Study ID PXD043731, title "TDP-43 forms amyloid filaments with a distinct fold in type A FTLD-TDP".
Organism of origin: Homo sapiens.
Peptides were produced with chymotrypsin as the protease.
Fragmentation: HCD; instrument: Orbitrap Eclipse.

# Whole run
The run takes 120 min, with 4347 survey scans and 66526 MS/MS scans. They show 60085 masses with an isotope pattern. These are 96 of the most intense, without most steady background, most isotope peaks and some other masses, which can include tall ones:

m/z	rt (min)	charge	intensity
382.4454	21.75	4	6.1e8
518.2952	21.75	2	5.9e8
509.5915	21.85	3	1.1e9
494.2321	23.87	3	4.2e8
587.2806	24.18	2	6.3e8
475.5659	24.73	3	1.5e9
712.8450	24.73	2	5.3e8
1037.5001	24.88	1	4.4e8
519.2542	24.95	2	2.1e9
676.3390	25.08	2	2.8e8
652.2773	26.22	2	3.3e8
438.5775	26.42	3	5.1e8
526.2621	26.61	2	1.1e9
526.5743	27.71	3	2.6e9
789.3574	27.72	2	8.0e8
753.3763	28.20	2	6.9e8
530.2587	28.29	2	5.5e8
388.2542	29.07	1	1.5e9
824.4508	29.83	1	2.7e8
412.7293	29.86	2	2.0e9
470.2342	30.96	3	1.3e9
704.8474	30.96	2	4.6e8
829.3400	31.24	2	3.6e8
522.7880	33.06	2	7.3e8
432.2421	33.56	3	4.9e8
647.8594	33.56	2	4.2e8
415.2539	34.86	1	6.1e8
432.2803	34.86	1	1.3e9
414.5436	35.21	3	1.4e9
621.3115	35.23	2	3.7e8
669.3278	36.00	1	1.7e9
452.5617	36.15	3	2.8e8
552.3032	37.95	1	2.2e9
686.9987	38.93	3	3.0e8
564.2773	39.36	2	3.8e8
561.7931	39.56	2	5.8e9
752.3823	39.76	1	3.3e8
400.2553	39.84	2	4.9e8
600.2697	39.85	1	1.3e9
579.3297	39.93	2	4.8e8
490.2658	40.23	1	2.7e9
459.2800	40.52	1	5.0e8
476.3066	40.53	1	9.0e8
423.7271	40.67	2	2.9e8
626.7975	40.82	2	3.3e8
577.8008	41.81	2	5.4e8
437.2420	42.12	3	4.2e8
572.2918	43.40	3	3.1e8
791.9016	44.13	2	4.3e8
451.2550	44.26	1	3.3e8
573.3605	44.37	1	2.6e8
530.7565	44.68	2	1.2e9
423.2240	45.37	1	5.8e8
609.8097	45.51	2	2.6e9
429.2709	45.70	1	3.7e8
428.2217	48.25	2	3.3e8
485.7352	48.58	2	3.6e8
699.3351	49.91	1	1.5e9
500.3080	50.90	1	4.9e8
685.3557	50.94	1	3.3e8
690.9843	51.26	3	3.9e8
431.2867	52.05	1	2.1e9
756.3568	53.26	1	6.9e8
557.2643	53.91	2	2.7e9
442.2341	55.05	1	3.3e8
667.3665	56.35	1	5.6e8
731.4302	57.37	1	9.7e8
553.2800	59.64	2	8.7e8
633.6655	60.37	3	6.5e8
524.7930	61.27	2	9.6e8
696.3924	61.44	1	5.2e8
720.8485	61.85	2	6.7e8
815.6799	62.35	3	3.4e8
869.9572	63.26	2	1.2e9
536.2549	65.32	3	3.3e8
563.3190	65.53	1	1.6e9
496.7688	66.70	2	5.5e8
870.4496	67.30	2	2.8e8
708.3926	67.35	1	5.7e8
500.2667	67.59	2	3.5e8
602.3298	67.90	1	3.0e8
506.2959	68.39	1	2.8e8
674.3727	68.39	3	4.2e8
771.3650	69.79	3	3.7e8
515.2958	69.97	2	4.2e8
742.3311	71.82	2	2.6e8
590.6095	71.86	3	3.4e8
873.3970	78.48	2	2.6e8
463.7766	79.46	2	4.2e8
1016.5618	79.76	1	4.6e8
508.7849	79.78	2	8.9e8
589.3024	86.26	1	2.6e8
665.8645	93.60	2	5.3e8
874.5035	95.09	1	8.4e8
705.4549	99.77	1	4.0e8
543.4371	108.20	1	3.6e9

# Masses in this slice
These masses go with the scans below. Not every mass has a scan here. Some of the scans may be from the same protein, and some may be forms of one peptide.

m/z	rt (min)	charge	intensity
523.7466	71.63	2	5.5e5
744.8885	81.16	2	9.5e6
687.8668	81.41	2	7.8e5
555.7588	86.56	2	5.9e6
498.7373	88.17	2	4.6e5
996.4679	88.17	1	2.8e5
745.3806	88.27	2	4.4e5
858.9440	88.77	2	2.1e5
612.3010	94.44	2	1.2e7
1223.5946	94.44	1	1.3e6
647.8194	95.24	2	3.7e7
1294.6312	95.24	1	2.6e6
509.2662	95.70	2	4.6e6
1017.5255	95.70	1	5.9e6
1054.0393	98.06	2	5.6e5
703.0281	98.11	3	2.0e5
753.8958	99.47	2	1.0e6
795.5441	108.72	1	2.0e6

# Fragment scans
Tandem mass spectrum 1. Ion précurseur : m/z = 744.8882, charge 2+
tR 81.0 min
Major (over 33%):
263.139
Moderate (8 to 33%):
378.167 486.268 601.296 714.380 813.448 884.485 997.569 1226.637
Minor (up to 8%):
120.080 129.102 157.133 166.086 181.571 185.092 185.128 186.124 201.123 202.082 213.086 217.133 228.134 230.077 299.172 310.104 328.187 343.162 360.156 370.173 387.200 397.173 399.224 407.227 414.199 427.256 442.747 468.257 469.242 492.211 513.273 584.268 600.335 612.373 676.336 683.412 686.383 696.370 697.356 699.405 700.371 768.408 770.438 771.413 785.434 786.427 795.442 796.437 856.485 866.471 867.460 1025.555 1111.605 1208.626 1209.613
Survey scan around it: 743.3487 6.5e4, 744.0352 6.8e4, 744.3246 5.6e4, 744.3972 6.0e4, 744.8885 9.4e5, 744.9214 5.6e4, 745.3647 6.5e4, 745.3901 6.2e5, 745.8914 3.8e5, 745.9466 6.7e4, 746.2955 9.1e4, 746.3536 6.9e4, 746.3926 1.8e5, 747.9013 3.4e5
Fragment annotation:
m/z 120.080: imm F
m/z 157.133: internal AI-CO
m/z 166.086: y1
m/z 185.092: internal DP-CO
m/z 185.128: internal AI
m/z 186.124: internal GK
m/z 202.082: b2
m/z 213.086: internal DP
m/z 228.134: internal IN
m/z 230.077: internal ND
m/z 263.139: y2
m/z 299.172: internal AIN
m/z 328.187: internal VDI
m/z 343.162: internal IND
m/z 360.156: y3-H2O
m/z 370.173: b4-NH3
m/z 378.167: y3
m/z 387.200: b4
m/z 399.224: internal DIVA
m/z 407.227: b8++
m/z 414.199: internal AIND
m/z 427.256: internal VDIV
m/z 442.747: b9++
m/z 468.257: b5-H2O
m/z 469.242: b5-NH3
m/z 486.268: b5
m/z 492.211: y4
m/z 584.268: b6-NH3
m/z 601.296: b6
m/z 676.336: y6
m/z 686.383: a7
m/z 696.370: b7-H2O
m/z 697.356: b7-NH3
m/z 714.380: b7
m/z 795.442: b8-H2O
m/z 813.448: b8
m/z 856.485: a9
m/z 866.471: b9-H2O
m/z 867.460: b9-NH3
m/z 884.485: b9
m/z 997.569: b10
m/z 1111.605: b11
m/z 1208.626: b12-H2O
m/z 1209.613: b12-NH3
m/z 1226.637: b12
Interpretation: NSGKVDIVAINDPF
Certainty: 0.99
Not ruled out: none
Protein: Glyceraldehyde-3-phosphate dehydrogenase (GAPDH, P04406)

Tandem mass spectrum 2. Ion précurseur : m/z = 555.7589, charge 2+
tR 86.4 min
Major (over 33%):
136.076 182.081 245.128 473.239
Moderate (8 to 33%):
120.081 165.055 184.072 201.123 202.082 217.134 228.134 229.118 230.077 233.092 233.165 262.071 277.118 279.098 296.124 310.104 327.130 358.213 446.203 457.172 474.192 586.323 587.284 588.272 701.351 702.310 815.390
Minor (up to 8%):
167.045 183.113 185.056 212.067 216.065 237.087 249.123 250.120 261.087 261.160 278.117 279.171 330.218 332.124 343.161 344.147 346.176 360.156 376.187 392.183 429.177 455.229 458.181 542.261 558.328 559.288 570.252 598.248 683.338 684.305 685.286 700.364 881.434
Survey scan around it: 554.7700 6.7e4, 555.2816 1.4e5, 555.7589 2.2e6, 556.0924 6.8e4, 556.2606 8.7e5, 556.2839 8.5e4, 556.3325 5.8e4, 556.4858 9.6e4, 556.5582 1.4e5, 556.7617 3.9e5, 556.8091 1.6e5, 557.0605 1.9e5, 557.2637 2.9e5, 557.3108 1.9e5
Fragment annotation:
m/z 120.081: imm F
m/z 136.076: imm Y
m/z 182.081: y1
m/z 202.082: a2
m/z 212.067: b2-H2O
m/z 230.077: b2
m/z 279.098: y2-NH3
m/z 296.124: y2
m/z 310.104: b3-NH3
m/z 327.130: b3
m/z 343.161: internal DLN
m/z 358.213: internal PFI
m/z 360.156: internal DPF
m/z 376.187: internal FID
m/z 392.183: y3-NH3
m/z 457.172: b4-NH3
m/z 473.239: internal DPFI
m/z 559.288: a5
m/z 570.252: b5-NH3
m/z 586.323: internal PFIDL
m/z 587.284: b5
m/z 684.305: b6-H2O
m/z 685.286: b6-NH3
m/z 700.364: internal PFIDLN
m/z 702.310: b6
m/z 815.390: b7
m/z 881.434: y7
Interpretation: NDPFIDLNY
Certainty: 0.99
Not ruled out: none
Protein: Glyceraldehyde-3-phosphate dehydrogenase (GAPDH, P04406)

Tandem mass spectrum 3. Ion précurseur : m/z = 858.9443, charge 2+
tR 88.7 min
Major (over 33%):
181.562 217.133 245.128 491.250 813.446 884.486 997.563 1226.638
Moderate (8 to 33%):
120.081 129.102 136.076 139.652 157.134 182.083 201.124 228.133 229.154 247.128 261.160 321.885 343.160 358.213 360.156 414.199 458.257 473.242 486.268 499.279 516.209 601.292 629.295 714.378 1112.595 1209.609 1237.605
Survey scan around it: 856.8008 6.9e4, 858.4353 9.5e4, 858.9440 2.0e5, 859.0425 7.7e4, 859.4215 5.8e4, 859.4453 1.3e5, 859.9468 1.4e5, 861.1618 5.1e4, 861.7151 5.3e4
Compared with scan 1, the neutral mass is about 228.11 Da heavier. Recurring here: scan 1's b5, b6, b7, b8, b9, b10 and b12. Shifted by that mass: that scan's y2 to 491.250 (y4 here).
Fragment annotation:
m/z 120.081: imm F
m/z 217.133: internal PF-CO
m/z 228.133: internal IN
m/z 245.128: internal PF
m/z 247.128: y2
m/z 261.160: internal FI
m/z 343.160: internal IND
m/z 358.213: internal PFI
m/z 360.156: internal DPF
m/z 414.199: internal AIND
m/z 473.242: y4-H2O
m/z 486.268: b5
m/z 491.250: y4
m/z 601.292: b6
m/z 714.378: b7
m/z 813.446: b8
m/z 884.486: b9
m/z 997.563: b10
m/z 1209.609: b12-NH3
m/z 1226.638: b12
Interpretation: NSGKVDIVAINDPFID
Certainty: 0.98
Not ruled out: none
Protein: Glyceraldehyde-3-phosphate dehydrogenase (GAPDH, P04406)

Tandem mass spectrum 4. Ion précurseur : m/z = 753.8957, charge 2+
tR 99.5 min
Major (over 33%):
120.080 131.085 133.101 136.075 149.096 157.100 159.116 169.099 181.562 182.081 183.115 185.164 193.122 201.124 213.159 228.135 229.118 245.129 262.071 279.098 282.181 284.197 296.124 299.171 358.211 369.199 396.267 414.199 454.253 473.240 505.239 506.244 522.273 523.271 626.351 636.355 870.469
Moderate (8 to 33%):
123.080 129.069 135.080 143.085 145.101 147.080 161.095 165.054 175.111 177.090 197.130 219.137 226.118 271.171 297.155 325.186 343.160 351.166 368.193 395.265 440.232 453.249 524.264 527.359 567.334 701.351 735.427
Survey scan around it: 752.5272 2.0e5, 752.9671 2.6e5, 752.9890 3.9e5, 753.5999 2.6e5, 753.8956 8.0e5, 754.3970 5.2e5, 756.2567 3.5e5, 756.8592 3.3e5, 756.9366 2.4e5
Against scan 2, the neutral mass is about 396.27 Da heavier. The peaks in common include that scan's y1 and y2. Shifted by that mass: that scan's b2 to 626.351 (b6 here).
Fragment annotation:
m/z 120.080: imm F
m/z 136.075: imm Y
m/z 182.081: y1
m/z 185.164: a2
m/z 213.159: b2
m/z 279.098: y2-NH3
m/z 284.197: b3
m/z 296.124: y2
m/z 299.171: internal AIN
m/z 343.160: internal IND
m/z 358.211: internal PFI
m/z 414.199: internal AIND
m/z 473.240: internal DPFI
m/z 626.351: b6
m/z 870.469: b8
Interpretation: IVAINDPFIDLNY
Certainty: 0.99
Not ruled out: none
Protein: Glyceraldehyde-3-phosphate dehydrogenase (GAPDH, P04406)

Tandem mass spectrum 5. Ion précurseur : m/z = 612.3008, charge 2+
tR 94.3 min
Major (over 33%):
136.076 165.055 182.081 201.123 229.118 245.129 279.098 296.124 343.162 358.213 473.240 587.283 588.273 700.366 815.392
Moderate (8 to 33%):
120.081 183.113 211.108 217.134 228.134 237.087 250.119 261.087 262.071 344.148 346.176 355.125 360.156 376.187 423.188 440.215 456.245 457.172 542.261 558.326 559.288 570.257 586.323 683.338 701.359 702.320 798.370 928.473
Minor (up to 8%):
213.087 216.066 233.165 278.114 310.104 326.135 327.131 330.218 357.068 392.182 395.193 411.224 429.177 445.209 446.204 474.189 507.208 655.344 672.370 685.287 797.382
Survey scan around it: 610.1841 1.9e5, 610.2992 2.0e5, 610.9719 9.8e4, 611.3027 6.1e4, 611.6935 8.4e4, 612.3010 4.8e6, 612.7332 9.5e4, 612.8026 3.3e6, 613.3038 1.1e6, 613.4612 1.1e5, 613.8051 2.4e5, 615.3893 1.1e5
Against scan 2, this peptide measures about 113.08 Da heavier. Shared peaks include that scan's y1 and y2. Shifted by that mass: that scan's b2 to 343.162 (b3 here), b3 to 440.215 (b4 here), b5 to 700.366 (b6 here), b6 to 815.392 (b7 here), b7 to 928.473 (b8 here).
Fragment annotation:
m/z 120.081: imm F
m/z 136.076: imm Y
m/z 182.081: y1
m/z 201.123: internal ID-CO
m/z 211.108: b2-NH3
m/z 213.087: internal DP
m/z 217.134: internal PF-CO
m/z 228.134: b2
m/z 229.118: internal ID
m/z 245.129: internal PF
m/z 278.114: y2-H2O
m/z 279.098: y2-NH3
m/z 296.124: y2
m/z 326.135: b3-NH3
m/z 327.131: internal NDP
m/z 343.162: b3
m/z 358.213: internal PFI
m/z 360.156: internal DPF
m/z 376.187: internal FID
m/z 392.182: y3-NH3
m/z 423.188: b4-NH3
m/z 440.215: b4
m/z 456.245: internal IDLN
m/z 473.240: internal DPFI
m/z 507.208: y4-NH3
m/z 559.288: a5
m/z 570.257: b5-NH3
m/z 586.323: internal PFIDL
m/z 587.283: b5
m/z 672.370: a6
m/z 683.338: b6-NH3
m/z 700.366: b6
m/z 797.382: b7-H2O
m/z 798.370: b7-NH3
m/z 815.392: b7
m/z 928.473: b8
Interpretation: INDPFIDLNY
Certainty: 0.99
Not ruled out: none
Protein: Glyceraldehyde-3-phosphate dehydrogenase (GAPDH, P04406)

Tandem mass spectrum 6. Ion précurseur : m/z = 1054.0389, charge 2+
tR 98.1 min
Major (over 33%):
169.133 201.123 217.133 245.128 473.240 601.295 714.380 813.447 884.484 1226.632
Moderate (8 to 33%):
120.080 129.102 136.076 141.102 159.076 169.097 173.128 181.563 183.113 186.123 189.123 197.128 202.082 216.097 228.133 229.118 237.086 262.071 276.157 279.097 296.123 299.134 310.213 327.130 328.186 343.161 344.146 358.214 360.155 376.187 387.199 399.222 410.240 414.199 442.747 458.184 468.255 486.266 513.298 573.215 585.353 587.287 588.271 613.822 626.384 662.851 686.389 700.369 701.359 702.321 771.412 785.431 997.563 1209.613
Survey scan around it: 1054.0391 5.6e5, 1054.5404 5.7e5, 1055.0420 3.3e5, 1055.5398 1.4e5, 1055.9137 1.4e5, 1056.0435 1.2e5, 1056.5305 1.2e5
Compared with scan 3, the neutral mass is about 390.19 Da heavier. Recurring here: scan 3's b5, b6, b7, b8, b9, b10 and b12.
Fragment annotation:
m/z 120.080: imm F
m/z 136.076: imm Y
m/z 202.082: b2
m/z 279.097: y2-NH3
m/z 296.123: y2
m/z 327.130: internal NDP
m/z 328.186: internal VDI
m/z 343.161: internal IND
m/z 358.214: internal PFI
m/z 360.155: internal DPF
m/z 376.187: internal FID
m/z 387.199: b4
m/z 399.222: internal DIVA
m/z 414.199: internal AIND
m/z 442.747: b9++
m/z 468.255: b5-H2O
m/z 473.240: internal DPFI
m/z 486.266: b5
m/z 601.295: b6
m/z 613.822: b12++
m/z 700.369: internal PFIDLN
m/z 714.380: b7
m/z 813.447: b8
m/z 884.484: b9
m/z 997.563: b10
m/z 1209.613: b12-NH3
m/z 1226.632: b12
Interpretation: NSGKVDIVAINDPFIDLNY
Certainty: 0.99
Not ruled out: none
Protein: Glyceraldehyde-3-phosphate dehydrogenase (GAPDH, P04406)

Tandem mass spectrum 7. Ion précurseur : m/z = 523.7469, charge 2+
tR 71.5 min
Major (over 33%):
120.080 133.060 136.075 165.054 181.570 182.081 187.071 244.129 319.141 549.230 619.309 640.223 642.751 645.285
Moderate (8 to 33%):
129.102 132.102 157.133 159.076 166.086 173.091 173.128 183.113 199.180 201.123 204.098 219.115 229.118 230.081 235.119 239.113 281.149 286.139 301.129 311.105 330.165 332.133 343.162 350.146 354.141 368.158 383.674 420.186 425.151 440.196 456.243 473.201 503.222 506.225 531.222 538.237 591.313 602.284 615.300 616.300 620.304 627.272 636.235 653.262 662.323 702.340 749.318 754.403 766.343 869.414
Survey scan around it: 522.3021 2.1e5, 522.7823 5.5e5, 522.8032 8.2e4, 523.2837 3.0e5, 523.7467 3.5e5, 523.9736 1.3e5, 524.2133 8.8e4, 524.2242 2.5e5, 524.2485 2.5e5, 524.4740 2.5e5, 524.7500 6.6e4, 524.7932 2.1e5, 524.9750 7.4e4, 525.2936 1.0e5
Fragment annotation:
m/z 136.075: imm Y
m/z 182.081: y1
m/z 201.123: a2
m/z 229.118: b2
m/z 281.149: y2
m/z 343.162: internal DLN
m/z 425.151: internal NYM[Oxidation]
m/z 456.243: b4
m/z 506.225: internal DLNY
m/z 591.313: a5
m/z 602.284: b5-NH3
m/z 619.309: b5
m/z 702.340: b6-CH4SO
m/z 749.318: b6-NH3
m/z 766.343: b6
Interpretation: IDLNYM[Oxidation]VY
Certainty: 0.99
Not ruled out: none
Protein: Glyceraldehyde-3-phosphate dehydrogenase (GAPDH, P04406)

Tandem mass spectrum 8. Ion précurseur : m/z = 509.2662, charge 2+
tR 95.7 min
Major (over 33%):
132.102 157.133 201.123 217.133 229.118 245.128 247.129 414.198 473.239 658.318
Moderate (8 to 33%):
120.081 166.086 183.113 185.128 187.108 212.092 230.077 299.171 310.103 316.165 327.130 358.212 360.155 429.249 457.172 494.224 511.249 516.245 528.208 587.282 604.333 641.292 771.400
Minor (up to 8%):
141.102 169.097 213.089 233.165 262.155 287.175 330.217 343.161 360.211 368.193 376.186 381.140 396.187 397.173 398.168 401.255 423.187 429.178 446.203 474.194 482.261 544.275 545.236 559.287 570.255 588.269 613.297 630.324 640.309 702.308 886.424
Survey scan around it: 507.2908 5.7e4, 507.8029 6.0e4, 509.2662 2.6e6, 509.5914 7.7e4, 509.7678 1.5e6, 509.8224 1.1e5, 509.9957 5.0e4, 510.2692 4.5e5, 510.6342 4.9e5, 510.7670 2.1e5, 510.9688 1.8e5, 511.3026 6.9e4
Fragment annotation:
m/z 120.081: imm F
m/z 132.102: y1
m/z 157.133: a2
m/z 185.128: b2
m/z 217.133: internal PF-CO
m/z 229.118: y2-H2O
m/z 230.077: internal ND
m/z 245.128: internal PF
m/z 247.129: y2
m/z 299.171: b3
m/z 327.130: internal NDP
m/z 343.161: internal IND
m/z 358.212: internal PFI
m/z 360.155: internal DPF
m/z 360.211: y3
m/z 376.186: internal FID
m/z 396.187: b4-H2O
m/z 397.173: b4-NH3
m/z 414.198: b4
m/z 473.239: internal DPFI
m/z 474.194: internal NDPF
m/z 494.224: b5-NH3
m/z 511.249: b5
m/z 604.333: y5
m/z 630.324: a6
m/z 640.309: b6-H2O
m/z 641.292: b6-NH3
m/z 658.318: b6
m/z 771.400: b7
m/z 886.424: b8
Interpretation: AINDPFIDL
Certainty: 0.99
Not ruled out: none
Protein: Glyceraldehyde-3-phosphate dehydrogenase (GAPDH, P04406)

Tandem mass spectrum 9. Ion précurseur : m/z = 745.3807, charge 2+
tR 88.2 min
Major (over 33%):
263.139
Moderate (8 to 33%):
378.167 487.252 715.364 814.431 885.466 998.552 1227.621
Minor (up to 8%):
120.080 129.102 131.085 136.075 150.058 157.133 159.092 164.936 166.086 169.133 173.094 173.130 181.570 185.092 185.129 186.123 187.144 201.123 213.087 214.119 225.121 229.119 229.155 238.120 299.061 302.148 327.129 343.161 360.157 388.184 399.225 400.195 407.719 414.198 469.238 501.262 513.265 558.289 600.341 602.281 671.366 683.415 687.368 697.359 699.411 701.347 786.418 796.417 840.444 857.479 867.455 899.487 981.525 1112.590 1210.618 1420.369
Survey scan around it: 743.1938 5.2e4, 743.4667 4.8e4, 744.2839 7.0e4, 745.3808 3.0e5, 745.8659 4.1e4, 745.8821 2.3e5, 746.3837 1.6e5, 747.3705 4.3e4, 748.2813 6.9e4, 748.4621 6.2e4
Against scan 1, the neutral mass is about 0.99 Da heavier. Shared peaks include that scan's y1, y2 and y3. Shifted by that mass: scan 1's b4 to 388.184, b5 to 487.252, b6 to 602.281, b7 to 715.364, b8 to 814.431.
Fragment annotation:
m/z 120.080: imm F
m/z 157.133: internal AI-CO
m/z 166.086: y1
m/z 185.092: internal DP-CO
m/z 185.129: internal AI
m/z 186.123: internal GK
m/z 201.123: internal DI-CO
m/z 213.087: internal DP
m/z 229.119: internal DI
m/z 263.139: y2
m/z 327.129: internal NDP
m/z 343.161: internal IND
m/z 360.157: y3-H2O
m/z 378.167: y3
m/z 388.184: b4
m/z 399.225: internal DIVA
m/z 407.719: b8++
m/z 414.198: internal AIND
m/z 469.238: b5-H2O
m/z 487.252: b5
m/z 602.281: b6
m/z 687.368: a7
m/z 697.359: b7-H2O
m/z 715.364: b7
m/z 796.417: b8-H2O
m/z 814.431: b8
m/z 857.479: a9
m/z 867.455: b9-H2O
m/z 885.466: b9
m/z 981.525: b10-NH3
m/z 998.552: b10
m/z 1112.590: b11
m/z 1227.621: b12
Interpretation: N[Deamidated]SGKVDIVAINDPF
Certainty: 0.98
Not ruled out: none
Protein: Glyceraldehyde-3-phosphate dehydrogenase (GAPDH, P04406)

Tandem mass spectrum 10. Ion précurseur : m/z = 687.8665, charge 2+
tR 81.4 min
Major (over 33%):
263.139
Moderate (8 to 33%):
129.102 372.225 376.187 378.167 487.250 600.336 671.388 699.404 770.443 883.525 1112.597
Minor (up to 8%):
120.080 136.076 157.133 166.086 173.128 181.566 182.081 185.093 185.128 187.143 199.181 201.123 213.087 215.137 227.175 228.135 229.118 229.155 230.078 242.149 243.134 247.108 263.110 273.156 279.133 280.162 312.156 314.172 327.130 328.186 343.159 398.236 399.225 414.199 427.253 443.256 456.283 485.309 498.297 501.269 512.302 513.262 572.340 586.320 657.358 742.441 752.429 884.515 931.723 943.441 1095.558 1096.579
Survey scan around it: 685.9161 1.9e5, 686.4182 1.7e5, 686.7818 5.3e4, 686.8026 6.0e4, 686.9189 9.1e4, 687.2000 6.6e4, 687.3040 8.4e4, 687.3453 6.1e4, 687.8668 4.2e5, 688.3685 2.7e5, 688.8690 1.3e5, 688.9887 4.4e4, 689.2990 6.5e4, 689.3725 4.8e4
Compared with scan 1, this peptide measures about 114.04 Da lighter. Recurring here: scan 1's y1, y2 and y3. Shifted by that mass: that scan's b4 to 273.156 (b3 here), b5 to 372.225 (b4 here), b6 to 487.250 (b5 here), b7 to 600.336 (b6 here), b8 to 699.404 (b7 here).
Fragment annotation:
m/z 120.080: imm F
m/z 157.133: internal AI-CO
m/z 166.086: y1
m/z 185.093: internal DP-CO
m/z 185.128: internal AI
m/z 201.123: internal DI-CO
m/z 213.087: internal DP
m/z 228.135: internal IN
m/z 229.118: internal DI
m/z 230.078: internal ND
m/z 263.139: y2
m/z 273.156: b3
m/z 327.130: internal NDP
m/z 328.186: internal VDI
m/z 343.159: internal IND
m/z 372.225: b4
m/z 378.167: y3
m/z 399.225: internal DIVA
m/z 414.199: internal AIND
m/z 427.253: internal VDIV
m/z 456.283: internal KVDI
m/z 487.250: b5
m/z 572.340: a6
m/z 600.336: b6
m/z 699.404: b7
m/z 752.429: b8-H2O
m/z 770.443: b8
m/z 883.525: b9
m/z 1112.597: b11
Interpretation: SGKVDIVAINDPF
Certainty: 0.99
Not ruled out: none
Protein: Glyceraldehyde-3-phosphate dehydrogenase (GAPDH, P04406)

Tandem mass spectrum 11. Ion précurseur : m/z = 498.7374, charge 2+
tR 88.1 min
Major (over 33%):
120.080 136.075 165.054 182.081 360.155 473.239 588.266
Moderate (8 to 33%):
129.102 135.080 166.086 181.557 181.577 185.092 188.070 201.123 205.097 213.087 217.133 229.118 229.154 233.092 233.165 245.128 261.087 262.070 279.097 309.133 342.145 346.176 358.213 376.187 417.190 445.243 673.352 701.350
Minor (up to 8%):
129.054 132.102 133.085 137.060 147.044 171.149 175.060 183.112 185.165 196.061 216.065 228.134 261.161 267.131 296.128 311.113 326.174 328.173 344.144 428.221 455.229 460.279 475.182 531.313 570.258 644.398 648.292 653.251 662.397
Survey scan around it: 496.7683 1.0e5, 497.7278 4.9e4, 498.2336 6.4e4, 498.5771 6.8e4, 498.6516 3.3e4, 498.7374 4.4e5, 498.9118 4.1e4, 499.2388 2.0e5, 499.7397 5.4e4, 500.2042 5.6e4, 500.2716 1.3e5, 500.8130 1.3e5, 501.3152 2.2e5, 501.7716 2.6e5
Against scan 2, the neutral mass is about 114.04 Da lighter. Shared peaks include scan 2's y1 and y2. Shifted by that mass: that scan's b3 to 213.087 (b2 here), b5 to 473.239 (b4 here), b6 to 588.266 (b5 here), b7 to 701.350 (b6 here).
Fragment annotation:
m/z 120.080: imm F
m/z 136.075: imm Y
m/z 182.081: y1
m/z 185.092: a2
m/z 201.123: internal ID-CO
m/z 213.087: b2
m/z 217.133: internal PF-CO
m/z 228.134: internal LN
m/z 229.118: internal ID
m/z 233.165: internal FI-CO
m/z 245.128: internal PF
m/z 261.161: internal FI
m/z 279.097: y2-NH3
m/z 296.128: y2
m/z 342.145: b3-H2O
m/z 358.213: internal PFI
m/z 360.155: b3
m/z 376.187: internal FID
m/z 445.243: a4
m/z 455.229: b4-H2O
m/z 473.239: b4
m/z 570.258: b5-H2O
m/z 588.266: b5
m/z 673.352: a6
m/z 701.350: b6
Interpretation: DPFIDLNY
Certainty: 0.99
Not ruled out: none
Protein: Glyceraldehyde-3-phosphate dehydrogenase (GAPDH, P04406)

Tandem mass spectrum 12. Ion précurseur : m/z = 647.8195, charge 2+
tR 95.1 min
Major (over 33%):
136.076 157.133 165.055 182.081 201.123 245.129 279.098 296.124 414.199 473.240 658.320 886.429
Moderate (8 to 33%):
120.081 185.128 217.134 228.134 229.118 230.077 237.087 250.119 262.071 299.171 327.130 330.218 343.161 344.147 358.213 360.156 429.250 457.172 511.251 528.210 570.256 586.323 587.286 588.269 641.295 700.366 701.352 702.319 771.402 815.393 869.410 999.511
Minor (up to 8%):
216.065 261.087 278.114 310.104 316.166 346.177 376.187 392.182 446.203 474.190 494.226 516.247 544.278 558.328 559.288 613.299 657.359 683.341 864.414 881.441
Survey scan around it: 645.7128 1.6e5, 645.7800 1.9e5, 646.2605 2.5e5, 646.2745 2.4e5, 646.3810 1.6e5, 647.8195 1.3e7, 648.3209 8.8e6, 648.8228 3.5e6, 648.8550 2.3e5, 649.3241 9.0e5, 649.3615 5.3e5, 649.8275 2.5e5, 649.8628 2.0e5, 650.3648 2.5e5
Relative to scan 5, this peptide measures about 71.04 Da heavier. Recurring here: that scan's y1 and y2. Moved by the same mass: scan 5's b2 to 299.171 (b3 here), b3 to 414.199 (b4 here), b4 to 511.251 (b5 here), b5 to 658.320 (b6 here), b6 to 771.402 (b7 here).
Fragment annotation:
m/z 120.081: imm F
m/z 136.076: imm Y
m/z 157.133: a2
m/z 182.081: y1
m/z 185.128: b2
m/z 201.123: internal ID-CO
m/z 217.134: internal PF-CO
m/z 228.134: internal IN
m/z 229.118: internal ID
m/z 230.077: internal ND
m/z 245.129: internal PF
m/z 278.114: y2-H2O
m/z 279.098: y2-NH3
m/z 296.124: y2
m/z 299.171: b3
m/z 327.130: internal NDP
m/z 343.161: internal IND
m/z 358.213: internal PFI
m/z 360.156: internal DPF
m/z 376.187: internal FID
m/z 392.182: y3-NH3
m/z 414.199: b4
m/z 473.240: internal DPFI
m/z 494.226: b5-NH3
m/z 511.251: b5
m/z 586.323: internal PFIDL
m/z 641.295: b6-NH3
m/z 658.320: b6
m/z 700.366: internal PFIDLN
m/z 771.402: b7
m/z 864.414: y7-NH3
m/z 869.410: b8-NH3
m/z 881.441: y7
m/z 886.429: b8
m/z 999.511: b9
Interpretation: AINDPFIDLNY
Certainty: 0.99
Not ruled out: none
Protein: Glyceraldehyde-3-phosphate dehydrogenase (GAPDH, P04406)

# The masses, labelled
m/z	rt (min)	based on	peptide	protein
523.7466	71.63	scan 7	IDLNYM[Oxidation]VY	GAPDH
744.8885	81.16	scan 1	NSGKVDIVAINDPF	GAPDH
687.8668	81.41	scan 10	SGKVDIVAINDPF	GAPDH
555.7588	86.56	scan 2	NDPFIDLNY	GAPDH
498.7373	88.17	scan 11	DPFIDLNY	GAPDH
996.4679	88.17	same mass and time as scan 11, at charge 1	DPFIDLNY	GAPDH
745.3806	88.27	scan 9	N[Deamidated]SGKVDIVAINDPF	GAPDH
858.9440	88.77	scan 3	NSGKVDIVAINDPFID	GAPDH
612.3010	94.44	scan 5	INDPFIDLNY	GAPDH
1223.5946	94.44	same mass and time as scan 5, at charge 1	INDPFIDLNY	GAPDH
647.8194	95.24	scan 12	AINDPFIDLNY	GAPDH
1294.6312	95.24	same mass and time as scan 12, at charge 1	AINDPFIDLNY	GAPDH
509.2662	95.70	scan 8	AINDPFIDL	GAPDH
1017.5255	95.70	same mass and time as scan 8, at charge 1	AINDPFIDL	GAPDH
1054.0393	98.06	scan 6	NSGKVDIVAINDPFIDLNY	GAPDH
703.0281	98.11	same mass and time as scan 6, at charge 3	NSGKVDIVAINDPFIDLNY	GAPDH
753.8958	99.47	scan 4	IVAINDPFIDLNY	GAPDH
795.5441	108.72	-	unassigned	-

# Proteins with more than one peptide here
- Scans 1, 2, 3, 4, 5, 6, 7, 8, 9, 10, 11 and 12: 11 peptides of Glyceraldehyde-3-phosphate dehydrogenase (GAPDH, P04406). These scans cover residues 24-45 of its 335 residues.